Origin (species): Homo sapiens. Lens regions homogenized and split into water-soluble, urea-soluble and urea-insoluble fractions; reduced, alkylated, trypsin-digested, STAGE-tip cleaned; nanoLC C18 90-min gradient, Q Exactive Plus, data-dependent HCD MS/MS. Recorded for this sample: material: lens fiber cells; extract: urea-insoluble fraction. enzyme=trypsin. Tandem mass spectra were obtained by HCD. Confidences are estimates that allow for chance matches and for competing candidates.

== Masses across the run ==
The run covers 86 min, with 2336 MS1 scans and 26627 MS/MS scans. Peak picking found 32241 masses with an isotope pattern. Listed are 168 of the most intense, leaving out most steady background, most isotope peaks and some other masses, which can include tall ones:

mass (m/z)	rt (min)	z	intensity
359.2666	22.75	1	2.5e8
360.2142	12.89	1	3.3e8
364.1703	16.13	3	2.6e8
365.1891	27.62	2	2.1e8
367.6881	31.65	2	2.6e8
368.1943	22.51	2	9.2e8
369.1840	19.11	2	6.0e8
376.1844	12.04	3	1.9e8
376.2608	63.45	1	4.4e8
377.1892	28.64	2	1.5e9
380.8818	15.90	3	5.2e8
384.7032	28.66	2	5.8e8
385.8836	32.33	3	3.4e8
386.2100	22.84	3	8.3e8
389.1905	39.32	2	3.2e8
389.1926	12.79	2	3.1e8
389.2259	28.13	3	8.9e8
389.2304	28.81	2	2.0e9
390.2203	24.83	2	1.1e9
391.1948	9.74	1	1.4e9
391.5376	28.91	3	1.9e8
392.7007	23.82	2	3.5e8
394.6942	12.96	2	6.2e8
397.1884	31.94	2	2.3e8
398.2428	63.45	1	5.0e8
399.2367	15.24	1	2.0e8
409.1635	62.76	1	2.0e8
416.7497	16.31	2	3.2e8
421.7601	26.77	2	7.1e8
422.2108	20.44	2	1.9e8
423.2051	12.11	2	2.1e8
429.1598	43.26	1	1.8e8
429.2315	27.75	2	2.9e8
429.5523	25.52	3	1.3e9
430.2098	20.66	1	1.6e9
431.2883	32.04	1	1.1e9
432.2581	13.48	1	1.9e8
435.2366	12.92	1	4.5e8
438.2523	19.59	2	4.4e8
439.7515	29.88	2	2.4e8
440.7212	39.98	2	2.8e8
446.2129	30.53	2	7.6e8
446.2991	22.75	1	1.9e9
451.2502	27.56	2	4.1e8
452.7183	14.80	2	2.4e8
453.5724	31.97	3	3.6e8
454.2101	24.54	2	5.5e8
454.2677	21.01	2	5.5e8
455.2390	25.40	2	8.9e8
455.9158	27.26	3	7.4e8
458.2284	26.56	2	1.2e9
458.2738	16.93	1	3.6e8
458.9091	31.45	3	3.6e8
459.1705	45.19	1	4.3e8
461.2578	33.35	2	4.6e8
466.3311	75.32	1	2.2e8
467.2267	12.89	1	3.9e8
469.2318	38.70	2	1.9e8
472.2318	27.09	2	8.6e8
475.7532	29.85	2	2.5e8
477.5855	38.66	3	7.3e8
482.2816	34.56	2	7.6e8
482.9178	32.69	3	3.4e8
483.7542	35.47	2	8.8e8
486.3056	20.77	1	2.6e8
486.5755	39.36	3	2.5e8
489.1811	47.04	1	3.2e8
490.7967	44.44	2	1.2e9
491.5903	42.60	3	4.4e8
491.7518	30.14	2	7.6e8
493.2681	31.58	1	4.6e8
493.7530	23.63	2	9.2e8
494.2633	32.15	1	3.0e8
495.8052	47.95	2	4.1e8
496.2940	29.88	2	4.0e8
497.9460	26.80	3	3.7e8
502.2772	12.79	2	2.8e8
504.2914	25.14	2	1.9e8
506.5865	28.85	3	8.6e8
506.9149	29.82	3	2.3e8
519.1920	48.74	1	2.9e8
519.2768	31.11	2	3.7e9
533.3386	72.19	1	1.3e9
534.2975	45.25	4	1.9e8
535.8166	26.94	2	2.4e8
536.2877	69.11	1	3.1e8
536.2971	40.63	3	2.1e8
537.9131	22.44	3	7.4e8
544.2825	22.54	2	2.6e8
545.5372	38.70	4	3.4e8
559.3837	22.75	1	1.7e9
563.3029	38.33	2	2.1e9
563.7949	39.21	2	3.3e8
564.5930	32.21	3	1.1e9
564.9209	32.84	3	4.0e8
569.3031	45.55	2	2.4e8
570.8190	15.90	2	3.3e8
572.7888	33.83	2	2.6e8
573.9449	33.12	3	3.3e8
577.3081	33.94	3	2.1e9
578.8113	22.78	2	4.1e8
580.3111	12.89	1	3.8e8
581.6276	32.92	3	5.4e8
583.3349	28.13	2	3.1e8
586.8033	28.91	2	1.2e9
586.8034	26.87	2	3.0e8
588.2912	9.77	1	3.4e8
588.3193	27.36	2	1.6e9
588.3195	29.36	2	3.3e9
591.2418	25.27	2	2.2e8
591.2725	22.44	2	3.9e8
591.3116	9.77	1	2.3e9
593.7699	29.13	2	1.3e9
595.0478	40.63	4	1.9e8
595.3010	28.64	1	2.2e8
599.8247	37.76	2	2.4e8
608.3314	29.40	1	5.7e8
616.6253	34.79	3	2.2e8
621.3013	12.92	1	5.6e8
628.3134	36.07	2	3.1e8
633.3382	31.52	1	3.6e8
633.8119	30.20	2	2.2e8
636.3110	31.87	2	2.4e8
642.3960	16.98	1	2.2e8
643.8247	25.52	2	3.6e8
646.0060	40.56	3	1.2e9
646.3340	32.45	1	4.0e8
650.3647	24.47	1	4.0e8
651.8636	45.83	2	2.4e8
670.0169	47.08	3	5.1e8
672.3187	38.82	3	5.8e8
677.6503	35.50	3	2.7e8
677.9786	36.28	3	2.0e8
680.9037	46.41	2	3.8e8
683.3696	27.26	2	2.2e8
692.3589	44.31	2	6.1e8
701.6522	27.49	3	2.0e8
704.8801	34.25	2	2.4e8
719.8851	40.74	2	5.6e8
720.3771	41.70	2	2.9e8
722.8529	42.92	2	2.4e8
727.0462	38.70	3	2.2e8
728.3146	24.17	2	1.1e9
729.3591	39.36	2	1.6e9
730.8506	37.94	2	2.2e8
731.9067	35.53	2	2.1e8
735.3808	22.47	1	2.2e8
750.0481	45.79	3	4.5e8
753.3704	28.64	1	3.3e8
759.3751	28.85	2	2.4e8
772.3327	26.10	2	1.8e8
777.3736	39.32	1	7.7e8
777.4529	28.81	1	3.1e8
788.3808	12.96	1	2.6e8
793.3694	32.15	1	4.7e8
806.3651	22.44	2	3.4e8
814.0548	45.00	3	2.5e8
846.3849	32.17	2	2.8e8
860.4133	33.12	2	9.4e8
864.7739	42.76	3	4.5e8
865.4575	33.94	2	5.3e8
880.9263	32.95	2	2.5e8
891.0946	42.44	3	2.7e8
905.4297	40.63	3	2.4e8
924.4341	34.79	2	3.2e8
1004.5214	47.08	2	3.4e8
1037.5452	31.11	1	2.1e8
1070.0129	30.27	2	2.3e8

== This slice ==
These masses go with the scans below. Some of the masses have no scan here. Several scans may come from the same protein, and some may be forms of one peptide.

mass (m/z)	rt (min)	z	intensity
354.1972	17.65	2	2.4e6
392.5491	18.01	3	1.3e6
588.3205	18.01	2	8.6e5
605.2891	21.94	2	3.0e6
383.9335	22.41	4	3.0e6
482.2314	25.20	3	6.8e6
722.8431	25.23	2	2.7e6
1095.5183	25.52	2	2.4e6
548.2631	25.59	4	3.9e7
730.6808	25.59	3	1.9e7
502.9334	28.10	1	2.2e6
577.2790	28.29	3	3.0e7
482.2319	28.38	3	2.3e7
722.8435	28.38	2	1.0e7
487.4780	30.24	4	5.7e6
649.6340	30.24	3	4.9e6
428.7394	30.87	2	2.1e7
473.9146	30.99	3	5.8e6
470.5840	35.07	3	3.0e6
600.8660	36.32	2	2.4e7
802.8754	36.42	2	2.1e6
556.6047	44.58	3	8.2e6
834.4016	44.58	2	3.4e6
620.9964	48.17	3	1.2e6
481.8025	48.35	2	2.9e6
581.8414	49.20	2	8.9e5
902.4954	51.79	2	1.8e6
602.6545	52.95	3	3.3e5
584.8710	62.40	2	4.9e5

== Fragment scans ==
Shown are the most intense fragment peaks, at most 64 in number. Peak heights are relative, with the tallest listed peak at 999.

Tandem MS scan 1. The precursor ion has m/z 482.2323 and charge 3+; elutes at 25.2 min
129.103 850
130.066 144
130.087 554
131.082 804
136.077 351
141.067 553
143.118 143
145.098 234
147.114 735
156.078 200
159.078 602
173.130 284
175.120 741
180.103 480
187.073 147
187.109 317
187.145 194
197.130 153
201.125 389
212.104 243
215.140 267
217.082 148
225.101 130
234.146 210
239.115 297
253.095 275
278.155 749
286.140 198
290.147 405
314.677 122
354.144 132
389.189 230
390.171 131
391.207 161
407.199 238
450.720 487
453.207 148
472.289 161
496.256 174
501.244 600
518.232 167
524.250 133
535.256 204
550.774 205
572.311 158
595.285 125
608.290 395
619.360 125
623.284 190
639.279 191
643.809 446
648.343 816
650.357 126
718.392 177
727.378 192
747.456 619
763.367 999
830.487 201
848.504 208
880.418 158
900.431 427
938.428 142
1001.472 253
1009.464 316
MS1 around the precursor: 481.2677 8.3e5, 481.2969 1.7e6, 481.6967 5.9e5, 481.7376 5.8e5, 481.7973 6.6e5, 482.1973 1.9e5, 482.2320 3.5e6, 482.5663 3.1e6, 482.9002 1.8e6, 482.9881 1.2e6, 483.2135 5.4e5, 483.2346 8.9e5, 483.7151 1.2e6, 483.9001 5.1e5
Matched peaks:
147.114  y1
278.155  y2
407.199  y3
535.256  y4
648.343  y5
763.367  y6
900.431  y7
450.720  y7^2+
1001.472  y8
501.244  y8^2+
550.774  y9^2+
608.290  y10^2+
643.809  y11^2+
159.078  b2
129.103  y1-H2O
130.087  y1-NH3
389.189  y3-H2O
390.171  y3-NH3
518.232  y4-NH3
141.067  b2-H2O
212.104  b3-H2O
131.082  a2
173.130  internal VT-CO
187.073  internal AD
201.125  internal VT
225.101  internal HD-CO
239.115  internal TH
253.095  internal HD
286.140  internal ADV
354.144  internal THD
Best hit: GTADVTHDLQEMK
ID confidence: secure
Runners-up: none found

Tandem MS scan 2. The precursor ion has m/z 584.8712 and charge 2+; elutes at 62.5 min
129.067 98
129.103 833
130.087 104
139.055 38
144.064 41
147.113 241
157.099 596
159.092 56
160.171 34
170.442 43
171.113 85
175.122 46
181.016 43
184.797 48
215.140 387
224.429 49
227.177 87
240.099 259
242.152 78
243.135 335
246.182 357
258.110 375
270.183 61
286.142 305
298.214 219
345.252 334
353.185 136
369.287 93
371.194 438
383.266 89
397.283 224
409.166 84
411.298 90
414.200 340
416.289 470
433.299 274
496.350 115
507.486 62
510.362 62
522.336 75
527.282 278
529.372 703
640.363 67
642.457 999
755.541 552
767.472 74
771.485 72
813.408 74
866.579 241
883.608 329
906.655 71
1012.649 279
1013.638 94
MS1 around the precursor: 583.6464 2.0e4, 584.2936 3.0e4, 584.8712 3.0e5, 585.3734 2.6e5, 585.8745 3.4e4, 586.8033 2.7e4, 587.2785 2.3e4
Matched peaks:
147.113  y1
416.289  y4
529.372  y5
642.457  y6
1012.649  y9
157.099  b1
270.183  b2
527.282  b4
640.363  b5
130.087  y1-NH3
129.103  a1
171.113  internal GL
215.140  internal IE-CO
227.177  internal LL
240.099  internal EQ-H2O
242.152  internal QL
243.135  internal IE
258.110  internal EQ
353.185  internal IEQ-H2O
371.194  internal IEQ
383.266  internal LLVG
Best hit: (cam)-VIEQLLVGLK
ID confidence: probable
Runners-up: none found

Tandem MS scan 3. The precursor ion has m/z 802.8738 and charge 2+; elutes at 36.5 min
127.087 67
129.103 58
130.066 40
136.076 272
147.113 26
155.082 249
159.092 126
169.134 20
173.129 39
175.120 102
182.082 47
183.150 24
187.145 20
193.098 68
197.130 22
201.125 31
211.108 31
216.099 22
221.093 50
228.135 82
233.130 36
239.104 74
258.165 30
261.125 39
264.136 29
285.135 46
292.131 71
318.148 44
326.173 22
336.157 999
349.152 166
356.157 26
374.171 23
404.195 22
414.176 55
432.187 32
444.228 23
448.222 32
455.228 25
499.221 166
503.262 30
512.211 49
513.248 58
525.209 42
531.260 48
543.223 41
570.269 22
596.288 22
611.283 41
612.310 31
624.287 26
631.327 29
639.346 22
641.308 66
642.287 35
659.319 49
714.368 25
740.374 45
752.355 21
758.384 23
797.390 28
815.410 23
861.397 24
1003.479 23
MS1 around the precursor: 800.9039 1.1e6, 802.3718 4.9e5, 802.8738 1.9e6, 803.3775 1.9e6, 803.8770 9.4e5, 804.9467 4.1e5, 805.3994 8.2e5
Matched peaks:
182.082  y1
239.104  y2
336.157  y3
499.221  y4
228.135  b2
659.319  b6
758.384  b7
815.410  b8
221.093  y2-H2O
318.148  y3-H2O
211.108  b2-NH3
455.228  b5-H2O
641.308  b6-H2O
642.287  b6-NH3
740.374  b7-H2O
797.390  b8-H2O
631.327  a6
127.087  internal PG-CO
155.082  internal PG
216.099  internal QS
233.130  internal YP-CO
261.125  internal YP
264.136  internal YQ-CO
292.131  internal YQ
349.152  internal GYQ
374.171  internal QSGT
432.187  internal SGTW
444.228  internal GTWV
448.222  internal VGYQ
136.076  immonium Y
159.092  immonium W
Best hit: VQSGTWVGYQYPGY
ID confidence: secure
Runners-up: none found

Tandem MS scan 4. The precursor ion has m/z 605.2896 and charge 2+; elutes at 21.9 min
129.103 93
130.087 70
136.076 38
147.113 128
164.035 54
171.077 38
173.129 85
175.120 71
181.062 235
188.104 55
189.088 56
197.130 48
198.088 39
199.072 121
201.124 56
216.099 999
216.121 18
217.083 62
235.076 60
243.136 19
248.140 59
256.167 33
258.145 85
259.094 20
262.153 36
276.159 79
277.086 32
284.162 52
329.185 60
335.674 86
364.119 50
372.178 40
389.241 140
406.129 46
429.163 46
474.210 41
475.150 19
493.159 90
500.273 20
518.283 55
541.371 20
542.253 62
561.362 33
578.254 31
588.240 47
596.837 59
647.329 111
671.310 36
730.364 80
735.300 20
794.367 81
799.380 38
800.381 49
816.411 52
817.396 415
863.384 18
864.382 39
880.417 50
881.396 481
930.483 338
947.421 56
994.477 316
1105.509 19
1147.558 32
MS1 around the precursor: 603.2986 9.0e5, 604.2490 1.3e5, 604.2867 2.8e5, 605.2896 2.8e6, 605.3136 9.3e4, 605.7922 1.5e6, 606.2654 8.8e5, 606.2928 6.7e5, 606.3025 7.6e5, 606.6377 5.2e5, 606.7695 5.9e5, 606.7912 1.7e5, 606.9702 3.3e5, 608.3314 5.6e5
Matched peaks:
147.113  y1
276.159  y2
389.241  y3
518.283  y4
647.329  y5
794.367  y6
881.396  y7
994.477  y8
216.099  b2
329.185  b3
129.103  y1-H2O
130.087  y1-NH3
258.145  y2-H2O
500.273  y4-H2O
730.364  y6-CH4SO
817.396  y7-CH4SO
863.384  y7-H2O
864.382  y7-NH3
930.483  y8-CH4SO
1105.509  y9-NH3
198.088  b2-H2O
199.072  b2-NH3
188.104  a2
173.129  internal IS-CO
201.124  internal IS
235.076  internal SM(ox)
243.136  internal Q(deam)L
259.094  internal EQ(deam)
277.086  internal M(ox)E
364.119  internal SM(ox)E
372.178  internal EQ(deam)L
406.129  internal M(ox)EQ(deam)
493.159  internal SM(ox)EQ(deam)
Best hit: SQISM(ox)EQ(deam)LEK
ID confidence: secure
Runners-up: none found

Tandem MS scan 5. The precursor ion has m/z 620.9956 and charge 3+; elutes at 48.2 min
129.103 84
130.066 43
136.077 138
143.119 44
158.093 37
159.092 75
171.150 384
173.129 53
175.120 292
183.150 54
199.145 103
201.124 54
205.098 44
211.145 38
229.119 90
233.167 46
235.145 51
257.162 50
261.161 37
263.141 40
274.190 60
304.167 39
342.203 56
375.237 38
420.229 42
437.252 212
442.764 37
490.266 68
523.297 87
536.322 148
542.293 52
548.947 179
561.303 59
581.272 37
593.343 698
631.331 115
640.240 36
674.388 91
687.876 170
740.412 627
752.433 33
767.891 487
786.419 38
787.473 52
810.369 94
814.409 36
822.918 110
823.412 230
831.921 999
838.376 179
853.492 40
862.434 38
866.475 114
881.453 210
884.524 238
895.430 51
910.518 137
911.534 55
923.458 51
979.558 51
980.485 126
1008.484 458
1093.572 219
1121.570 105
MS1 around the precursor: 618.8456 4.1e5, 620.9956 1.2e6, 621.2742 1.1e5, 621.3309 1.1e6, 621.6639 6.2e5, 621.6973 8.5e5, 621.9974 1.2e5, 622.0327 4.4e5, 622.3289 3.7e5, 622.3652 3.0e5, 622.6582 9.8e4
Matched peaks:
740.412  y6
853.492  y7
910.518  y8
129.103  b2^2+
1008.484  b10
1121.570  b11
561.303  b11^2+
136.077  immonium Y
Best hit: KKSGGFQSMGLSYPVFK
ID confidence: favoured
Runners-up: none found
Another precursor seems to contribute: KEGGLGPLNIPLLADVTR, 3+, precursor 621.70. Ions: y1 175.120, y3 375.237, y4 490.266, y6 674.388, y7 787.473

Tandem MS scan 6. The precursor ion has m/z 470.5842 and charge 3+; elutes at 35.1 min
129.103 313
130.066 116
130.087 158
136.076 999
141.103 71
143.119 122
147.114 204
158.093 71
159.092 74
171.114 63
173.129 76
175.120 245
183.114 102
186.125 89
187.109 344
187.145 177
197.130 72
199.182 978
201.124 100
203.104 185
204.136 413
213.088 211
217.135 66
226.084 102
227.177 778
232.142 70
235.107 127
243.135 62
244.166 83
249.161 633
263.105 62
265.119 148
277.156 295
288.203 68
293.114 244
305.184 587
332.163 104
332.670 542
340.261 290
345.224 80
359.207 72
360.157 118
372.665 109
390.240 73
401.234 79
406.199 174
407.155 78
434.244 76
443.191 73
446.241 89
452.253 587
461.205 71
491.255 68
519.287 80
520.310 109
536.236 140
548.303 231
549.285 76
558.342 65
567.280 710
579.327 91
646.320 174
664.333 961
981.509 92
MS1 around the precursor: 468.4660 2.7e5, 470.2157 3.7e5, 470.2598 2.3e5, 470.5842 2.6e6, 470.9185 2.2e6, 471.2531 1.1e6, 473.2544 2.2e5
Matched peaks:
147.114  y1
204.136  y2
305.184  y3
452.253  y4
567.280  y5
664.333  y6
332.670  y6^2+
227.177  b2
340.261  b3
129.103  y1-H2O
130.087  y1-NH3
186.125  y2-H2O
187.109  y2-NH3
434.244  y4-H2O
646.320  y6-H2O
199.182  a2
213.088  internal PN(deam)
235.107  internal N(deam)F-CO
249.161  internal LY-CO
263.105  internal N(deam)F
265.119  internal YE-CO
277.156  internal LY
293.114  internal YE
360.157  internal PN(deam)F
390.240  internal ILY
406.199  internal LYE
407.155  internal YEN
461.205  internal PN(deam)FT
519.287  internal ILYE
136.076  immonium Y
Best hit: IILYENPN(deam)FTGK
ID confidence: secure
Runners-up: none found

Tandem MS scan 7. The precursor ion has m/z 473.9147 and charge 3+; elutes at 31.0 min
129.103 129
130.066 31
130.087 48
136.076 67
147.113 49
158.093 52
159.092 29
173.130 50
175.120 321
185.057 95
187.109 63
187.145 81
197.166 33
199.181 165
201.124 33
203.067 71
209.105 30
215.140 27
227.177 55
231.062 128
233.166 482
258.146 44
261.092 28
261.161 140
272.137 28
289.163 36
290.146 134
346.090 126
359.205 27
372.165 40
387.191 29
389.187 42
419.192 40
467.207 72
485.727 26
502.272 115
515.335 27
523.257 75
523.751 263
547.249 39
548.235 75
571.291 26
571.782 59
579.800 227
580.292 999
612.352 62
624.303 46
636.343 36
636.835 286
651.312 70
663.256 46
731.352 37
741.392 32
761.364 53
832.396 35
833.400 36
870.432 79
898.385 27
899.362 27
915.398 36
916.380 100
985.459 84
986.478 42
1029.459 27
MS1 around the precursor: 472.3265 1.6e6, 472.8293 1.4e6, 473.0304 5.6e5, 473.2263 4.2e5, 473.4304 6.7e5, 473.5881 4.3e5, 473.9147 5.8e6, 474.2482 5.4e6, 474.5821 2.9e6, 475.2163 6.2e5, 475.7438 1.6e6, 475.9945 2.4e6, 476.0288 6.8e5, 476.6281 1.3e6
Matched peaks:
175.120  y1
290.146  y2
419.192  y3
548.235  y4
663.256  y5
467.207  y7^2+
523.751  y8^2+
580.292  y9^2+
636.835  y10^2+
261.161  b2
158.093  y1-NH3
272.137  y2-H2O
915.398  y7-H2O
916.380  y7-NH3
1029.459  y8-NH3
571.291  y9-H2O^2+
571.782  y9-NH3^2+
233.166  a2
199.181  internal LL-CO
227.177  internal LL
Best hit: FLLINRN(deam)EEN(deam)R
ID confidence: probable
Runners-up: none found

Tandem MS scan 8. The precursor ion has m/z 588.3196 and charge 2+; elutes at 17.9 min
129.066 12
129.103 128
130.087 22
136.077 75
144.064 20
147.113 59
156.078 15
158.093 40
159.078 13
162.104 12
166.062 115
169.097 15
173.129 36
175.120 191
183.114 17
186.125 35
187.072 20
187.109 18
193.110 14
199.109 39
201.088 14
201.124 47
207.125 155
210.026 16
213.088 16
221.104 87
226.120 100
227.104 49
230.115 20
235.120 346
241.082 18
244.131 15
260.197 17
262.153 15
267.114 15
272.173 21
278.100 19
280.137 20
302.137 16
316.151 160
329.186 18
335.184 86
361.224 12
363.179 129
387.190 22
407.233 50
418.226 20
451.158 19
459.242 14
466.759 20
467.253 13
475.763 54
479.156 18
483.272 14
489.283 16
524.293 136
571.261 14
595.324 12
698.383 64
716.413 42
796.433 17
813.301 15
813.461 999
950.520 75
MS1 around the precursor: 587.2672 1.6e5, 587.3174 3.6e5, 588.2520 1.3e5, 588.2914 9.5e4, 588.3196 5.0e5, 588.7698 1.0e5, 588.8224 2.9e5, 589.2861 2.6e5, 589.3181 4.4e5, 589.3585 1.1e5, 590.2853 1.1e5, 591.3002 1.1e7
Matched peaks:
175.120  y1
361.224  y3
489.283  y4
716.413  y6
813.461  y7
407.233  y7^2+
950.520  y8
475.763  y8^2+
524.293  y9^2+
129.066  b2
226.120  b3
363.179  b4
158.093  y1-NH3
796.433  y7-NH3
466.759  y8-H2O^2+
467.253  y8-NH3^2+
571.261  b6-NH3
335.184  b7-H2O^2+
169.097  internal AP
187.109  internal SV
207.125  internal PH-CO
235.120  internal PH
Best hit: GAPHPQVQSVR
ID confidence: secure
Runners-up: none found

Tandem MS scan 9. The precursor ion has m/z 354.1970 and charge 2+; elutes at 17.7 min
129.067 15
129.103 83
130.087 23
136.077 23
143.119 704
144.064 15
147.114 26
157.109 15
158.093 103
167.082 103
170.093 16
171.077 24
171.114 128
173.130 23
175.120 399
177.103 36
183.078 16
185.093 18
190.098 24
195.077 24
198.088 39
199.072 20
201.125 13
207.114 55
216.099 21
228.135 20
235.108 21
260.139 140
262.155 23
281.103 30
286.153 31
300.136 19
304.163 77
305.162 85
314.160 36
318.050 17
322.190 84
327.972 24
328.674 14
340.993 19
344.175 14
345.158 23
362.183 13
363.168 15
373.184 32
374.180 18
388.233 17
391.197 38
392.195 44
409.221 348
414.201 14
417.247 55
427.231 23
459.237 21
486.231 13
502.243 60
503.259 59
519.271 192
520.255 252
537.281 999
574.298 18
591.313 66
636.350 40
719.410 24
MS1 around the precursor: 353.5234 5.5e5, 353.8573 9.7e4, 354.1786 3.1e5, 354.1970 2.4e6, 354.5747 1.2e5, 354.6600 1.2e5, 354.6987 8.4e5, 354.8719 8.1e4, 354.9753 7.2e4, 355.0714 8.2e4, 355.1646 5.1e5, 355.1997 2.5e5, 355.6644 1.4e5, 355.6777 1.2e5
Matched peaks:
175.120  y1
262.155  y2
537.281  y5
171.114  b2
228.135  b3
157.109  y1-H2O
158.093  y1-NH3
519.271  y5-H2O
520.255  y5-NH3
260.139  y5-H2O^2+
143.119  a2
363.168  internal GFAS
Best hit: GLGFASR
ID confidence: outside chance
Runners-up: AVGFASR (outside chance); AVGAFSR (outside chance)

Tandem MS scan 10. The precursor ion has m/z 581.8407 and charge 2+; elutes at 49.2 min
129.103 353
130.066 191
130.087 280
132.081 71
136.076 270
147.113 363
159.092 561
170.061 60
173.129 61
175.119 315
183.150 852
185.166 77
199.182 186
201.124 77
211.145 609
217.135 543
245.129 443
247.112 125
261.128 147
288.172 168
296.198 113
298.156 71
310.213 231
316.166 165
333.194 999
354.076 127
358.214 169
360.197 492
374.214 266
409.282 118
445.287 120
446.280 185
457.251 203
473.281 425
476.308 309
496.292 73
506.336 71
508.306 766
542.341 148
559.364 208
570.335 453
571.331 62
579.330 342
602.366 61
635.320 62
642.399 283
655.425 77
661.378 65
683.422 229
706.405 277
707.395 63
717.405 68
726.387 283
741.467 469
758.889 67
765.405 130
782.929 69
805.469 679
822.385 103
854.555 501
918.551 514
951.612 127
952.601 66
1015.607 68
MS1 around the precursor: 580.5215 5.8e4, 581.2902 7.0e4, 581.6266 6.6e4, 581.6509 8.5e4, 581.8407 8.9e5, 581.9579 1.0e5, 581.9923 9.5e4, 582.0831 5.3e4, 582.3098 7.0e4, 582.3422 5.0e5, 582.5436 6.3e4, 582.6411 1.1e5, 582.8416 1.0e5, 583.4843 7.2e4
Matched peaks:
147.113  y1
333.194  y2
446.280  y3
559.364  y4
706.405  y5
805.469  y6
918.551  y7
1015.607  y8
508.306  y8^2+
245.129  b2
358.214  b3
717.405  b6
129.103  y1-H2O
130.087  y1-NH3
316.166  y2-NH3
542.341  y4-NH3
642.399  y5-CH4SO
741.467  y6-CH4SO
854.555  y7-CH4SO
951.612  y8-CH4SO
476.308  y8-CH4SO^2+
217.135  a2
310.213  internal PLV
360.197  internal LVM(ox)
374.214  internal M(ox)LI
457.251  internal PLVM(ox)
473.281  internal LVM(ox)L
570.335  internal PLVM(ox)L
683.422  internal PLVM(ox)LI
159.092  immonium W
Best hit: FPLVM(ox)LIWK
ID confidence: secure
Runners-up: none found

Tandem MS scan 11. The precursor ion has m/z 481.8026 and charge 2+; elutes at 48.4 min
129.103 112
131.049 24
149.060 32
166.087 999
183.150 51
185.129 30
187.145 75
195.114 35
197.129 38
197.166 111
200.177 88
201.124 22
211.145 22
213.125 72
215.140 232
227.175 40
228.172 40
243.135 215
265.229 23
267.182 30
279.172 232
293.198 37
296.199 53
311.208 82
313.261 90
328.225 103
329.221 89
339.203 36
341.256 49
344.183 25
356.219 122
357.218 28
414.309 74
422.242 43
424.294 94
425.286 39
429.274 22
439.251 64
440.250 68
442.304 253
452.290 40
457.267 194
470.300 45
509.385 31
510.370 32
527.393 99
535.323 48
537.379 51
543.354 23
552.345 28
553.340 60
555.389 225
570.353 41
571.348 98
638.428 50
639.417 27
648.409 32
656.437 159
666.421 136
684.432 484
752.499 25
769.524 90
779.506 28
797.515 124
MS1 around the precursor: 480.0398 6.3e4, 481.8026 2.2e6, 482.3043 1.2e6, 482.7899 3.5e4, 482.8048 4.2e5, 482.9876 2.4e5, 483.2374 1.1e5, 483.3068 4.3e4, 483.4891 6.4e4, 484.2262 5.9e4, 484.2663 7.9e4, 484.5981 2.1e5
Matched peaks:
166.087  y1
279.172  y2
228.172  b2
329.221  b3
442.304  b4
555.389  b5
684.432  b6
797.515  b7
211.145  b2-NH3
311.208  b3-H2O
424.294  b4-H2O
537.379  b5-H2O
666.421  b6-H2O
779.506  b7-H2O
200.177  a2
414.309  a4
527.393  a5
656.437  a6
769.524  a7
187.145  internal TI-CO
197.129  internal TI-H2O
201.124  internal VT
215.140  internal TI
227.175  internal IL
243.135  internal LE
328.225  internal TIL
356.219  internal ILE
457.267  internal TILE
Best hit: KVTILELF
ID confidence: secure
Runners-up: none found

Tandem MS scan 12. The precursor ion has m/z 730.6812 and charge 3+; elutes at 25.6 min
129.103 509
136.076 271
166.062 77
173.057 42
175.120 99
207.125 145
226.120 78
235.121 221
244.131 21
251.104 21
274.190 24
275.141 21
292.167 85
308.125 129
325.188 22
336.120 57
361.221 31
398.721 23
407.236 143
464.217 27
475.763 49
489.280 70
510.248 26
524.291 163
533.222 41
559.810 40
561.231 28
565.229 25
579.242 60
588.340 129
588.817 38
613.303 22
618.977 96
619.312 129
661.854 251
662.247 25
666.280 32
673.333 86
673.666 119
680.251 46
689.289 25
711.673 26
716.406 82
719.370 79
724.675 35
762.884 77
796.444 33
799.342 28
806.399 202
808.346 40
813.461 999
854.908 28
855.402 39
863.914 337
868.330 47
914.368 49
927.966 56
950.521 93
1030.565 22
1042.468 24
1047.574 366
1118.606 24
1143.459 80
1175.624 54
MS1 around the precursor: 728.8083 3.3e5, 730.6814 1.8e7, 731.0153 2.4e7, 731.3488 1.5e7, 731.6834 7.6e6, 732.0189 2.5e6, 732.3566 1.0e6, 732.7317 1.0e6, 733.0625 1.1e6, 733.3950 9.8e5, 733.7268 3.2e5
Relative to scan 8, this peptide measures about 1014.40 Da heavier. Shared peaks include that scan's y3, y4, y6, y7, y7^2+, y8, y8^2+ and y9^2+. Shifted by that mass: scan 8's b2 to 1143.459 (b11 here).
Matched peaks:
175.120  y1
274.190  y2
361.221  y3
489.280  y4
588.340  y5
716.406  y6
813.461  y7
407.236  y7^2+
950.521  y8
475.763  y8^2+
1047.574  y9
524.291  y9^2+
1118.606  y10
559.810  y10^2+
1175.624  y11
661.854  y12^2+
719.370  y13^2+
762.884  y14^2+
806.399  y15^2+
863.914  y16^2+
927.966  y17^2+
618.977  y17^3+
673.333  y18^3+
711.673  y19^3+
173.057  b2
336.120  b3
464.217  b4
579.242  b5
666.280  b6
868.330  b8
1143.459  b11
689.289  b13^2+
796.444  y7-NH3
398.721  y7-NH3^2+
854.908  y16-H2O^2+
855.402  y16-NH3^2+
561.231  b5-H2O
308.125  a3
724.675  p-H2O^3+
207.125  internal PH-CO
226.120  internal PQ
235.121  internal PH
244.131  internal KD
292.167  internal YK
325.188  internal PQV
136.076  immonium Y
619.312  y17^3+ isotope
673.666  y18^3+ isotope
Best hit: GDYKDSSDFGAPHPQVQSVR
ID confidence: secure
Runners-up: none found

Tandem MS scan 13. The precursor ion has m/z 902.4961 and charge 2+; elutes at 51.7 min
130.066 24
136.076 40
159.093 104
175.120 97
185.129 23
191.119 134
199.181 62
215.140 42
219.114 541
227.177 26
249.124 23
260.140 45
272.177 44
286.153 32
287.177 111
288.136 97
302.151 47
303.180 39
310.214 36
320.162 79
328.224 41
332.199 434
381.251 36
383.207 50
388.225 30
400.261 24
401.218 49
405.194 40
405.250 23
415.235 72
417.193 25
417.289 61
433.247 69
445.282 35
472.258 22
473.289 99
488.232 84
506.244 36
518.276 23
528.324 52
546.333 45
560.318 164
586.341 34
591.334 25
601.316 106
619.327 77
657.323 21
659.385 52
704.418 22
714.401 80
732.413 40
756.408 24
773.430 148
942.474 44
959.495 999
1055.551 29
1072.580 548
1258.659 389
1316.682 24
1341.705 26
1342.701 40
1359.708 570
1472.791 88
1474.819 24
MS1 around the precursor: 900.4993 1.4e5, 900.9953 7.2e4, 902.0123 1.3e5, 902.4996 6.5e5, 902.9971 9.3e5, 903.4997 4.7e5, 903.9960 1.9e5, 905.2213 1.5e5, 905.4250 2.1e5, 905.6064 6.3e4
Matched peaks:
175.120  y1
303.180  y2
473.289  y4
560.318  y5
659.385  y6
773.430  y7
959.495  y9
1072.580  y10
1258.659  y11
1359.708  y12
1472.791  y13
219.114  b2
332.199  b3
445.282  b4
546.333  b5
732.413  b6
286.153  y2-NH3
756.408  y7-NH3
942.474  y9-NH3
1055.551  y10-NH3
1341.705  y12-H2O
528.324  b5-H2O
714.401  b6-H2O
191.119  a2
417.289  a4
704.418  a6
185.129  internal AL
199.181  internal LI-CO
215.140  internal IT
227.177  internal LI
260.140  internal TW-CO
288.136  internal TW
310.214  internal LIT-H2O
328.224  internal LIT
383.207  internal ITW-H2O
401.218  internal ITW
159.093  immonium W
1342.701  y12-H2O isotope
Best hit: FALITWIGENVSGLQR
ID confidence: secure
Runners-up: none found

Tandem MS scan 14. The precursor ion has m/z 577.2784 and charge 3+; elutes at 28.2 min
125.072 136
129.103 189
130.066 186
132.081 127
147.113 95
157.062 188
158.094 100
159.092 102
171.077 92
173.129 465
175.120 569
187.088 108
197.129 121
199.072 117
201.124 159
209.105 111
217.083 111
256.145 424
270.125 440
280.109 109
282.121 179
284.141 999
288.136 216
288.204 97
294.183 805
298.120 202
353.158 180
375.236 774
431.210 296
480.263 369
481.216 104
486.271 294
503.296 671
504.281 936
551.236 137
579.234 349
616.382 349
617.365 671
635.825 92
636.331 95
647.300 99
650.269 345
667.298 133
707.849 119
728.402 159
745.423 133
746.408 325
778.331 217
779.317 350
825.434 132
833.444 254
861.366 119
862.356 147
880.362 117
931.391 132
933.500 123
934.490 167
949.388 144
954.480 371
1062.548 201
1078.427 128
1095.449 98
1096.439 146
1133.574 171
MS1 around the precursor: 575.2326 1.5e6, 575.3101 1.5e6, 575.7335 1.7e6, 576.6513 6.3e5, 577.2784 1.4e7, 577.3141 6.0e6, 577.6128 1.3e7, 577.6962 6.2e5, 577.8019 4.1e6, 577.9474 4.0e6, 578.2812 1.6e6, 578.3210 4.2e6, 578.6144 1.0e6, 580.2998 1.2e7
Matched peaks: nothing assigned
Best hit: unassigned

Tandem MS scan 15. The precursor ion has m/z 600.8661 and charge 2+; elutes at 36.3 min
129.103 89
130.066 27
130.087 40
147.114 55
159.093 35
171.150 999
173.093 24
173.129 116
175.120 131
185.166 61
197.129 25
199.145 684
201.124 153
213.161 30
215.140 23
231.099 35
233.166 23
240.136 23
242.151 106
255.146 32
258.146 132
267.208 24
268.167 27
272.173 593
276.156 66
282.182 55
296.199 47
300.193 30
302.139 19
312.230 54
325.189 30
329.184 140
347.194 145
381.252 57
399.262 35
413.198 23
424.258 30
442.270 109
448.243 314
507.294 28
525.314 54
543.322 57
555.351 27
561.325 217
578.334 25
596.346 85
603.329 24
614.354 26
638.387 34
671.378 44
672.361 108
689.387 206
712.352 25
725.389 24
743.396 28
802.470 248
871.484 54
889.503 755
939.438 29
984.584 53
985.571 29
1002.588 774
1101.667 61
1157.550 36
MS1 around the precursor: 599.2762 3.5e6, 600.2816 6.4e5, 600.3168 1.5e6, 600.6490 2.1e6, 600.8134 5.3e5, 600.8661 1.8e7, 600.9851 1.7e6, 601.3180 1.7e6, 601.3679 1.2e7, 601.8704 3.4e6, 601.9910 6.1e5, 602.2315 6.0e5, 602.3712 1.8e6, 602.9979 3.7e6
Matched peaks:
147.114  y1
276.156  y2
347.194  y3
448.243  y4
561.325  y5
689.387  y6
802.470  y7
889.503  y8
1002.588  y9
1101.667  y10
199.145  b2
312.230  b3
399.262  b4
129.103  y1-H2O
130.087  y1-NH3
258.146  y2-H2O
329.184  y3-H2O
543.322  y5-H2O
671.378  y6-H2O
672.361  y6-NH3
984.584  y9-H2O
985.571  y9-NH3
381.252  b4-H2O
171.150  a2
173.093  internal TA
173.129  internal IS-CO
185.166  internal VI-CO
197.129  internal LT-H2O
201.124  internal IS
213.161  internal VI
215.140  internal LT
242.151  internal LQ
282.182  internal VIS-H2O
300.193  internal VIS
302.139  internal TAE
442.270  internal ISLQ
Best hit: VVISLQLTAEK
ID confidence: secure
Runners-up: none found

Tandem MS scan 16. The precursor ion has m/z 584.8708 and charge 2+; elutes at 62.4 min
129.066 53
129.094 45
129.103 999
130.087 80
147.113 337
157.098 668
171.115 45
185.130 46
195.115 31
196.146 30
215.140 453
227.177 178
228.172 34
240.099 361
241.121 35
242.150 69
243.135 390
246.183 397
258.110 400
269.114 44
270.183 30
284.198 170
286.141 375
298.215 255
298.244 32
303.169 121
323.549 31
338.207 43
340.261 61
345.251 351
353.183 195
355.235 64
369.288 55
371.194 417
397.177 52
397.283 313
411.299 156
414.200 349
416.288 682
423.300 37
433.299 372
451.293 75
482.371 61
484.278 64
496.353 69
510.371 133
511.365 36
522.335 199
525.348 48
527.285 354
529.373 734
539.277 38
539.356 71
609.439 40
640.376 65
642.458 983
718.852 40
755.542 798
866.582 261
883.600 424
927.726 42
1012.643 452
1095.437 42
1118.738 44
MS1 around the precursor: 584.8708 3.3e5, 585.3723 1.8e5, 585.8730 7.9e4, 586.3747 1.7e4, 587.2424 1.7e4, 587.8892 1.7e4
Same precursor as scan 2 and at about the same time. Shared peaks include scan 2's b1, b2, b4, y1, y4, y5, y6 and y9.
Matched peaks:
147.113  y1
416.288  y4
529.373  y5
642.458  y6
1012.643  y9
157.098  b1
270.183  b2
527.285  b4
130.087  y1-NH3
129.103  a1
353.183  internal IEQ-H2O
355.235  internal QLL
371.194  internal IEQ
484.278  internal IEQL
Best hit: (cam)-VIEQLLVGLK
ID confidence: probable
Runners-up: none found

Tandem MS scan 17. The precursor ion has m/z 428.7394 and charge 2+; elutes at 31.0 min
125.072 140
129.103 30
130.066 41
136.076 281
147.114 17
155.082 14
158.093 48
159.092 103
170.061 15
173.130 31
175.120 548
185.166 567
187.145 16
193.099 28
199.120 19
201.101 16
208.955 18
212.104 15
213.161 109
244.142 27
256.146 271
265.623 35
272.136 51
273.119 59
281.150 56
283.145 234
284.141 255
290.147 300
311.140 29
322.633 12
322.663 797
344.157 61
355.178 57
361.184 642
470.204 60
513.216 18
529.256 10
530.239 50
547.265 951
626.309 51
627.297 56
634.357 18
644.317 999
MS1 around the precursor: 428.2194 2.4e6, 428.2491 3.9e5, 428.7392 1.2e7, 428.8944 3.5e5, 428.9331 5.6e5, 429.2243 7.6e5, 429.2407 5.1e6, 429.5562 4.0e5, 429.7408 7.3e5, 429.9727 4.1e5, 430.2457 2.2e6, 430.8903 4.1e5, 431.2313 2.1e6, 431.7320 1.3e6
Matched peaks:
175.120  y1
290.147  y2
361.184  y3
547.265  y4
644.317  y5
322.663  y5^2+
213.161  b2
158.093  y1-NH3
272.136  y2-H2O
273.119  y2-NH3
344.157  y3-NH3
529.256  y4-H2O
530.239  y4-NH3
265.623  y4-NH3^2+
626.309  y5-H2O
627.297  y5-NH3
185.166  a2
256.146  internal PW-CO
284.141  internal PW
355.178  internal PWA
470.204  internal PWAD
159.092  immonium W
Best hit: VLPWADR
ID confidence: secure
Runners-up: none found

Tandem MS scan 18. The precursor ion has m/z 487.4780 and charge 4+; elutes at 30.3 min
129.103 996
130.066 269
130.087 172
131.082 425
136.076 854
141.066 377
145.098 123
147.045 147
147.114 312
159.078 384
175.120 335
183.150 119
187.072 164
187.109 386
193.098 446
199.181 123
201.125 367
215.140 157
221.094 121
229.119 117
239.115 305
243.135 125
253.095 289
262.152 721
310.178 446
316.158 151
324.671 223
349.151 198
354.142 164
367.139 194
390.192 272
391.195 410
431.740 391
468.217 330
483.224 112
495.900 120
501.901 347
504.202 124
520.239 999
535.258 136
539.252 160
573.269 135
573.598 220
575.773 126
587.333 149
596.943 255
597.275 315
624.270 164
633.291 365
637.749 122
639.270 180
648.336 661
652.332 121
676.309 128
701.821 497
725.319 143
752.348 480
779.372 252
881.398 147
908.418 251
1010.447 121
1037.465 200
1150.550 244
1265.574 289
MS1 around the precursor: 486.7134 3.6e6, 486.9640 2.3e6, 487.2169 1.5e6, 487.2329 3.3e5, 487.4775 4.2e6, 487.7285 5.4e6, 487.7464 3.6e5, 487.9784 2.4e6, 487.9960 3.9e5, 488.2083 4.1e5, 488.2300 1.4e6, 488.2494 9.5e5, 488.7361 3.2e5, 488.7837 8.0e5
Compared with scan 1, the neutral mass is about 502.21 Da heavier. Shared peaks include scan 1's b2. Shifted by that mass, divided by the ion's charge: scan 1's y4 to 1037.465 (y8 here), y5 to 1150.550 (y9 here), y6 to 1265.574 (y10 here), y7^2+ to 701.821 (y11^2+ here), y8^2+ to 752.348 (y12^2+ here).
Matched peaks:
175.120  y1
262.152  y2
391.195  y3
520.239  y4
648.336  y5
324.671  y5^2+
779.372  y6
390.192  y6^2+
908.418  y7
1037.465  y8
1150.550  y9
575.773  y9^2+
1265.574  y10
633.291  y10^2+
701.821  y11^2+
468.217  y11^3+
752.348  y12^2+
501.901  y12^3+
573.269  y14^3+
596.943  y15^3+
159.078  b2
316.158  y5-NH3^2+
141.066  b2-H2O
131.082  a2
483.224  p-NH3^4+
187.072  internal AD
201.125  internal VT
215.140  internal LQ(deam)-CO
229.119  internal DL
239.115  internal TH
243.135  internal LQ(deam)
253.095  internal HD
354.142  internal THD
597.275  y15^3+ isotope
Best hit: GTADVTHDLQ(deam)EMKEESR
ID confidence: secure
Runners-up: none found

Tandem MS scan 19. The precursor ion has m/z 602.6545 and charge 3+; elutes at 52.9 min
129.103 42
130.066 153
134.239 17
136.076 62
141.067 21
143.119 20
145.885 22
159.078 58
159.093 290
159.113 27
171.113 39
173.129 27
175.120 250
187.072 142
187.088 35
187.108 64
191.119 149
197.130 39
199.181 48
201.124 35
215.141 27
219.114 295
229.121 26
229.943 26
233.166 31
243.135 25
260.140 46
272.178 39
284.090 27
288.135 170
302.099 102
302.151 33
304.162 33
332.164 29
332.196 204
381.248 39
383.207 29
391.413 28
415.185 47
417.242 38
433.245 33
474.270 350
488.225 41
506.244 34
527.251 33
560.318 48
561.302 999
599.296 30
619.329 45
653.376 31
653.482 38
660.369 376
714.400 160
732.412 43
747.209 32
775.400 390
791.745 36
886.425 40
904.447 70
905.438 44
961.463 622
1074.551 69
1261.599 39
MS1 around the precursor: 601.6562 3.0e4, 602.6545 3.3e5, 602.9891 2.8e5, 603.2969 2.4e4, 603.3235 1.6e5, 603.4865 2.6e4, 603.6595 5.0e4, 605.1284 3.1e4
Against scan 13, this peptide measures about 1.96 Da heavier. The peaks in common include that scan's b2, b3, b6 and y1. Moved by the same mass: that scan's y7 to 775.400, y9 to 961.463, y10 to 1074.551.
Matched peaks:
175.120  y1
304.162  y2
417.242  y3
474.270  y4
561.302  y5
660.369  y6
775.400  y7
904.447  y8
961.463  y9
1074.551  y10
219.114  b2
332.196  b3
732.412  b6
229.121  y4-NH3^2+
886.425  y8-H2O
714.400  b6-H2O
191.119  a2
143.119  internal IG-CO
159.078  internal GE-CO
159.113  internal VS-CO
171.113  internal IG
187.072  internal GE
187.108  internal VS
197.130  internal IT-H2O
215.141  internal IT
243.135  internal LQ(deam)
260.140  internal TW-CO
284.090  internal GEN(deam)-H2O
288.135  internal TW
302.099  internal GEN(deam)
415.185  internal IGEN(deam)
159.093  immonium W
Best hit: FALITWIGEN(deam)VSGLQ(deam)R
ID confidence: secure
Runners-up: none found

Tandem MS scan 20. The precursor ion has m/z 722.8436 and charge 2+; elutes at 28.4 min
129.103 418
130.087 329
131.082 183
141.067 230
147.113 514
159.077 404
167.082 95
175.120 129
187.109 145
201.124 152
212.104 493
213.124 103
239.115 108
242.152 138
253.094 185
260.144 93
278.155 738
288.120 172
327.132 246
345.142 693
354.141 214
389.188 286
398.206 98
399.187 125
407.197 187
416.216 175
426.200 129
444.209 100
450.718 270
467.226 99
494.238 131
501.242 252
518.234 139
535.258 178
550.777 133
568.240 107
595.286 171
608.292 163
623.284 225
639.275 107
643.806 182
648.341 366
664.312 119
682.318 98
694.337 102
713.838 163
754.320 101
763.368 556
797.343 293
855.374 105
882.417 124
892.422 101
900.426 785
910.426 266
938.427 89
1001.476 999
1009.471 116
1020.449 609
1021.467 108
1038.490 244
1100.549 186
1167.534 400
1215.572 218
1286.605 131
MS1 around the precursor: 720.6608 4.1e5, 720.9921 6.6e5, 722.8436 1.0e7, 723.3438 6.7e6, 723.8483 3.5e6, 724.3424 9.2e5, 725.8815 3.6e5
Same neutral mass as scan 1, at another charge, but 3 min later. Shared peaks include scan 1's y6, y7, y7^2+, y8, y8^2+, y9^2+, y10^2+ and y11^2+.
Matched peaks:
147.113  y1
278.155  y2
407.197  y3
535.258  y4
648.341  y5
763.368  y6
900.426  y7
450.718  y7^2+
1001.476  y8
501.242  y8^2+
1100.549  y9
550.777  y9^2+
1215.572  y10
608.292  y10^2+
1286.605  y11
643.806  y11^2+
694.337  y12^2+
159.077  b2
345.142  b4
444.209  b5
682.318  b7
797.343  b8
910.426  b9
1038.490  b10
1167.534  b11
129.103  y1-H2O
130.087  y1-NH3
260.144  y2-H2O
389.188  y3-H2O
518.234  y4-NH3
882.417  y7-H2O
141.067  b2-H2O
212.104  b3-H2O
327.132  b4-H2O
426.200  b5-H2O
664.312  b7-H2O
892.422  b9-H2O
1021.467  b10-NH3
131.082  a2
416.216  a5
713.838  p-H2O^2+
201.124  internal VT
239.115  internal TH
242.152  internal LQ
253.094  internal HD
288.120  internal TAD
354.141  internal THD
467.226  internal THDL
494.238  internal HDLQ
Best hit: GTADVTHDLQEMK
ID confidence: secure
Runners-up: none found

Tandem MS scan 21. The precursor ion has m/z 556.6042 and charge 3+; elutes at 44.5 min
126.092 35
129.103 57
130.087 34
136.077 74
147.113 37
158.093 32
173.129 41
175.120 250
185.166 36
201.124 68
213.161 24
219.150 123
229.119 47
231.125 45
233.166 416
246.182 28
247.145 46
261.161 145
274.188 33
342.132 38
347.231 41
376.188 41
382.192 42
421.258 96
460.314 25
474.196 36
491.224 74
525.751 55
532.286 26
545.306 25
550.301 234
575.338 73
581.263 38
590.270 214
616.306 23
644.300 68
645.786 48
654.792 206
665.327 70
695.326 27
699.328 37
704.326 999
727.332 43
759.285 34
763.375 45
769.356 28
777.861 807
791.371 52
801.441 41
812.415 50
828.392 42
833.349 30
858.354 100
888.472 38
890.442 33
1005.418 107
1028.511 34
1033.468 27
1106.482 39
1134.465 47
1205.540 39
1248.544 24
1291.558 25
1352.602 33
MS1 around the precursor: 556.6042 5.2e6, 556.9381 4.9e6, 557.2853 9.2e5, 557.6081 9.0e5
Matched peaks:
175.120  y1
274.188  y2
421.258  y3
550.301  y4
665.327  y5
828.392  y6
1028.511  y8
590.270  y9^2+
654.792  y10^2+
704.326  y11^2+
777.861  y12^2+
261.161  b2
727.332  b6
158.093  y1-NH3
532.286  y4-H2O
581.263  y9-H2O^2+
1291.558  y10-NH3
645.786  y10-H2O^2+
695.326  y11-H2O^2+
233.166  a2
173.129  internal SI-CO
201.124  internal SI
219.150  internal FV-CO
229.119  internal VE
247.145  internal FV
376.188  internal FVE
136.077  immonium Y
Best hit: IFVEESIYDEFVR plus a sodium ion in place of a proton (+21.982 Da), site not determined
ID confidence: probable
Runners-up: none found

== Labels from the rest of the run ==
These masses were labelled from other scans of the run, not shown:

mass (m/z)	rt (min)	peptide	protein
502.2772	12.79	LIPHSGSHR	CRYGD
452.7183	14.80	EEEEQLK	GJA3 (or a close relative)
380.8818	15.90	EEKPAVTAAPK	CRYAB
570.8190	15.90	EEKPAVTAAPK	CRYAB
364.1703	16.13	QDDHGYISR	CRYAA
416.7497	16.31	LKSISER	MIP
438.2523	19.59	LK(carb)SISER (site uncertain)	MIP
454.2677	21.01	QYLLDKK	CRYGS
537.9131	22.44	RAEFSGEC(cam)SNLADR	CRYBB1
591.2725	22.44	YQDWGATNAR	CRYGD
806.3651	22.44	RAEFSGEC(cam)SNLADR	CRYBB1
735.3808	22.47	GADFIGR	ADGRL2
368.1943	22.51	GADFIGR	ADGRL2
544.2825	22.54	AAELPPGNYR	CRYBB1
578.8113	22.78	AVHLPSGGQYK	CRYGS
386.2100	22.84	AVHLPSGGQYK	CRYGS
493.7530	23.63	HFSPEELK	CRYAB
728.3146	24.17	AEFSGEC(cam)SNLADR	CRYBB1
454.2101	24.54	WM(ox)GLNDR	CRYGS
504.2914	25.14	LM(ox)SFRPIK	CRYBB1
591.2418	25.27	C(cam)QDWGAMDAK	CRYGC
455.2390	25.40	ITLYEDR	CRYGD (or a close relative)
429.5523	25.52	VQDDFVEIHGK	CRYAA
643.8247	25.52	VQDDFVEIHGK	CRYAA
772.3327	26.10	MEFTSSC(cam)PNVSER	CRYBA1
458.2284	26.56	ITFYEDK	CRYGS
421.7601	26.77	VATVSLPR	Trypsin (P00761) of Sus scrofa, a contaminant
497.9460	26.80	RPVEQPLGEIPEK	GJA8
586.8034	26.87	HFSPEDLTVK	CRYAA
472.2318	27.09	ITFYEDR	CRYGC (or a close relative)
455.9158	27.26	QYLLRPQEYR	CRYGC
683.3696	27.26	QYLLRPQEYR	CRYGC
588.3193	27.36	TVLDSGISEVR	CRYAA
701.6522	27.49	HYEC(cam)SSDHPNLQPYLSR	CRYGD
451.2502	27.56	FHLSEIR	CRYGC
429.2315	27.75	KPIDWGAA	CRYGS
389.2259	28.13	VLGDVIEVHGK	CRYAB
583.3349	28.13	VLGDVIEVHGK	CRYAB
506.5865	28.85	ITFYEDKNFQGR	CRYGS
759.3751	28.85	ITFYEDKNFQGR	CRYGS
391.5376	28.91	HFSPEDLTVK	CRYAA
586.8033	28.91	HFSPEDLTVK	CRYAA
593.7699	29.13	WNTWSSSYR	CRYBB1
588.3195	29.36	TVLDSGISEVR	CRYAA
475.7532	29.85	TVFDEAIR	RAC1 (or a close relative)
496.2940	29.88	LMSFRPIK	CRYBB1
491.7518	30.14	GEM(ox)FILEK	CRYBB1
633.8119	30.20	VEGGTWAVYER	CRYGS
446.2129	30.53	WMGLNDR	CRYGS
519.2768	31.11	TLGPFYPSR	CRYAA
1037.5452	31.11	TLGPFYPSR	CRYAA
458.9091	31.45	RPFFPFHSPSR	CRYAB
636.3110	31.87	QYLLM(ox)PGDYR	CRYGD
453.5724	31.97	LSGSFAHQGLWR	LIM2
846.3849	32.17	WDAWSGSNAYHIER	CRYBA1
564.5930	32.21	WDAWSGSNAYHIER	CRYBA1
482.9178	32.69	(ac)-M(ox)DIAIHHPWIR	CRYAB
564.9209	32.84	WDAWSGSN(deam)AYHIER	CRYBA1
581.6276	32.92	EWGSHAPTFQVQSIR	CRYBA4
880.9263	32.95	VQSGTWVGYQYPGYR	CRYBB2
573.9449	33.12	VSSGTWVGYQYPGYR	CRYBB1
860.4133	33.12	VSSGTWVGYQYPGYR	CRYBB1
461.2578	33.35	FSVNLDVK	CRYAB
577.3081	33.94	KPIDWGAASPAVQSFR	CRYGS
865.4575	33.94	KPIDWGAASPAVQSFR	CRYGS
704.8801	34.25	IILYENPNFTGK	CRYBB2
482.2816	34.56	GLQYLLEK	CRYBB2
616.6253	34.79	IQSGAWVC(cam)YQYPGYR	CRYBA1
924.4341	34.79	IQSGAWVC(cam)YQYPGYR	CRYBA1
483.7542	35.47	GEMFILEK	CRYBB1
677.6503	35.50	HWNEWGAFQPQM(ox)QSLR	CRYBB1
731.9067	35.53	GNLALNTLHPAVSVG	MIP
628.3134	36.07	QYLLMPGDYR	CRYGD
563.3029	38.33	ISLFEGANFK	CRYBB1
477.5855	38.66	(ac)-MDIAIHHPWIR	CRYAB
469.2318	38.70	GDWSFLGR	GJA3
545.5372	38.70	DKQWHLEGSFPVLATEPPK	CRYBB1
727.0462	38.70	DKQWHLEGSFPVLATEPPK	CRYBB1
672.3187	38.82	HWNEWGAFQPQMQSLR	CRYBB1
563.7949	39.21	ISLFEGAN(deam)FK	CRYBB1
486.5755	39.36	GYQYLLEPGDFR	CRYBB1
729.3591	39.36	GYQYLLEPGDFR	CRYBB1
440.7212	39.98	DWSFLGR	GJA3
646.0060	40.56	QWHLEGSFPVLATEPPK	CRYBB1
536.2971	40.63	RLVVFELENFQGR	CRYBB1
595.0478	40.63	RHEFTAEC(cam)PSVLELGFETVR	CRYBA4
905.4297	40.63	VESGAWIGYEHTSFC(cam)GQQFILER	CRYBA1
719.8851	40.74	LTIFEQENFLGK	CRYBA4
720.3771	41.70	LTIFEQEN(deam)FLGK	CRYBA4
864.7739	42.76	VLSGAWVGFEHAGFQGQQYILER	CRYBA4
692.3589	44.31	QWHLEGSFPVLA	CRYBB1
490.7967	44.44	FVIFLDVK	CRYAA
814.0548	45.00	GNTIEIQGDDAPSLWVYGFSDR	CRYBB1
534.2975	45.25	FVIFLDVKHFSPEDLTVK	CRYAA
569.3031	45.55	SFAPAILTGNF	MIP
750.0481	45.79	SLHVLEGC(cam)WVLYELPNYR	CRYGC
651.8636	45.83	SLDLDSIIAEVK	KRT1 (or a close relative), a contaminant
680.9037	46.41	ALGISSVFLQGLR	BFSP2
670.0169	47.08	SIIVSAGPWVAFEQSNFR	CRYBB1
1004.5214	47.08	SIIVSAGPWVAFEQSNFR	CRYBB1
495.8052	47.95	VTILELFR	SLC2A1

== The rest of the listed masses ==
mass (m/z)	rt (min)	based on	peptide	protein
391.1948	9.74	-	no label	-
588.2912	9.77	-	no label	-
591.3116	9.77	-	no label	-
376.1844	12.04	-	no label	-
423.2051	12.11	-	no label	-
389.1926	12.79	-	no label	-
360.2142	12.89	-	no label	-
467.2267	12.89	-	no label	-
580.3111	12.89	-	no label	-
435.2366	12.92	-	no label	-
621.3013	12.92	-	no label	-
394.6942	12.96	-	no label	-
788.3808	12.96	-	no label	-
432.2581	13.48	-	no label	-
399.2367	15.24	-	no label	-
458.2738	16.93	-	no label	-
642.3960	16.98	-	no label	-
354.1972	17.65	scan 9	GLGFASR (only a guess)	-
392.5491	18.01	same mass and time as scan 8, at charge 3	GAPHPQVQSVR	CRYBB2
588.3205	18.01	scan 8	GAPHPQVQSVR	CRYBB2
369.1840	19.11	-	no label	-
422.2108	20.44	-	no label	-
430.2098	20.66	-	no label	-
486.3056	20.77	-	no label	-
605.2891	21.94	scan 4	SQISM(ox)EQ(deam)LEK	CA14
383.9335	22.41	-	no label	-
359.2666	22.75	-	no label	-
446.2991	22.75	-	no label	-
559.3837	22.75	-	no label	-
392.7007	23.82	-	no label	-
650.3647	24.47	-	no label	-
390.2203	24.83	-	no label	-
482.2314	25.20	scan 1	GTADVTHDLQEMK	SLC2A1
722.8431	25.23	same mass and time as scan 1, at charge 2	GTADVTHDLQEMK	SLC2A1
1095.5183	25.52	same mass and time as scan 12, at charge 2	GDYKDSSDFGAPHPQVQSVR	CRYBB2
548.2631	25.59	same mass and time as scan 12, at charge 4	GDYKDSSDFGAPHPQVQSVR	CRYBB2
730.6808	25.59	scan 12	GDYKDSSDFGAPHPQVQSVR	CRYBB2
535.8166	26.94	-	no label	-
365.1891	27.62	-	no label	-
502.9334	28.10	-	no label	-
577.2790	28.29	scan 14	no label	-
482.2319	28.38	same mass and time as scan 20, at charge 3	GTADVTHDLQEMK	SLC2A1
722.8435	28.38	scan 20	GTADVTHDLQEMK	SLC2A1
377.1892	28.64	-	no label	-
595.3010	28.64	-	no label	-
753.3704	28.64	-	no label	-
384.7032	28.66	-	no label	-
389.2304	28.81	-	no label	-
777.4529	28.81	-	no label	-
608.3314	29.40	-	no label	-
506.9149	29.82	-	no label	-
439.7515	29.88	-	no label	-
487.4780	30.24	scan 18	GTADVTHDLQ(deam)EMKEESR	SLC2A1
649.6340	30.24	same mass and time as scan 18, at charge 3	GTADVTHDLQ(deam)EMKEESR	SLC2A1
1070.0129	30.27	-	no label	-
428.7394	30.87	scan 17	VLPWADR	LGSN
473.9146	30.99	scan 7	FLLINRN(deam)EEN(deam)R	SLC2A1
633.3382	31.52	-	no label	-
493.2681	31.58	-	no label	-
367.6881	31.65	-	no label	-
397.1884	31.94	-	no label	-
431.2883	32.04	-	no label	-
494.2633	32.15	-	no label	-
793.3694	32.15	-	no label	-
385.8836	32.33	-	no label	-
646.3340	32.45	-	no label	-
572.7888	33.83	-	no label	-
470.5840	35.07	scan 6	IILYENPN(deam)FTGK	CRYBB2
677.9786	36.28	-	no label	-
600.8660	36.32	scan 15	VVISLQLTAEK	PRDX6
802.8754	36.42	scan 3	VQSGTWVGYQYPGY	CRYBB2
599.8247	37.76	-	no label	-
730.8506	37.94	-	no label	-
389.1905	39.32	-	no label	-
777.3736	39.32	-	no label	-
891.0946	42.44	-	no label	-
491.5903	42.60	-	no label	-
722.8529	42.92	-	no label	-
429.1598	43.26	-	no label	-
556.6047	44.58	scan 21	IFVEESIYDEFVR + a sodium ion in place of a proton (+21.982 Da) (site open)	ALDH1A1
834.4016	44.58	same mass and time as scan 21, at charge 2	IFVEESIYDEFVR with a sodium ion in place of a proton (+21.982 Da); the site is not settled	ALDH1A1
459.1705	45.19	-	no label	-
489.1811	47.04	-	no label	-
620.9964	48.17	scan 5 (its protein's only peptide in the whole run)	KKSGGFQSMGLSYPVFK (uncertain)	DDX54, if the peptide is right (rests on one peptide)
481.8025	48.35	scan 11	KVTILELF	SLC2A1
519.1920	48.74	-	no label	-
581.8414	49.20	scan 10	FPLVM(ox)LIWK	ALDH1A1
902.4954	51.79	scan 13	FALITWIGENVSGLQR	COTL1
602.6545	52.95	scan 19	FALITWIGEN(deam)VSGLQ(deam)R	COTL1
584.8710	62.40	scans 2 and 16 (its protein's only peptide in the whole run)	(cam)-VIEQLLVGLK	TBCD (rests on one peptide)
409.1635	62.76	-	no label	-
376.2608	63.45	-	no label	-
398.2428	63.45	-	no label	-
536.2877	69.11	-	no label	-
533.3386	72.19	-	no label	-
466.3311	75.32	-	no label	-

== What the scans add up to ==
- Scans 1, 7, 11, 18 and 20: 4 peptides of Solute carrier family 2, facilitated glucose transporter member 1 (SLC2A1, P11166). These scans cover residues 213-223, 233-249 and 256-263 of its 492 residues.
- Scans 3, 6, 8 and 12: 4 peptides of Beta-crystallin B2 (CRYBB2, P43320). These scans cover residues 109-120, 146-159 and 169-188 of its 205 residues.
- Scans 10 and 21: 2 peptides of Aldehyde dehydrogenase 1A1 (ALDH1A1, P00352). These scans cover residues 171-179 and 309-321 of its 501 residues.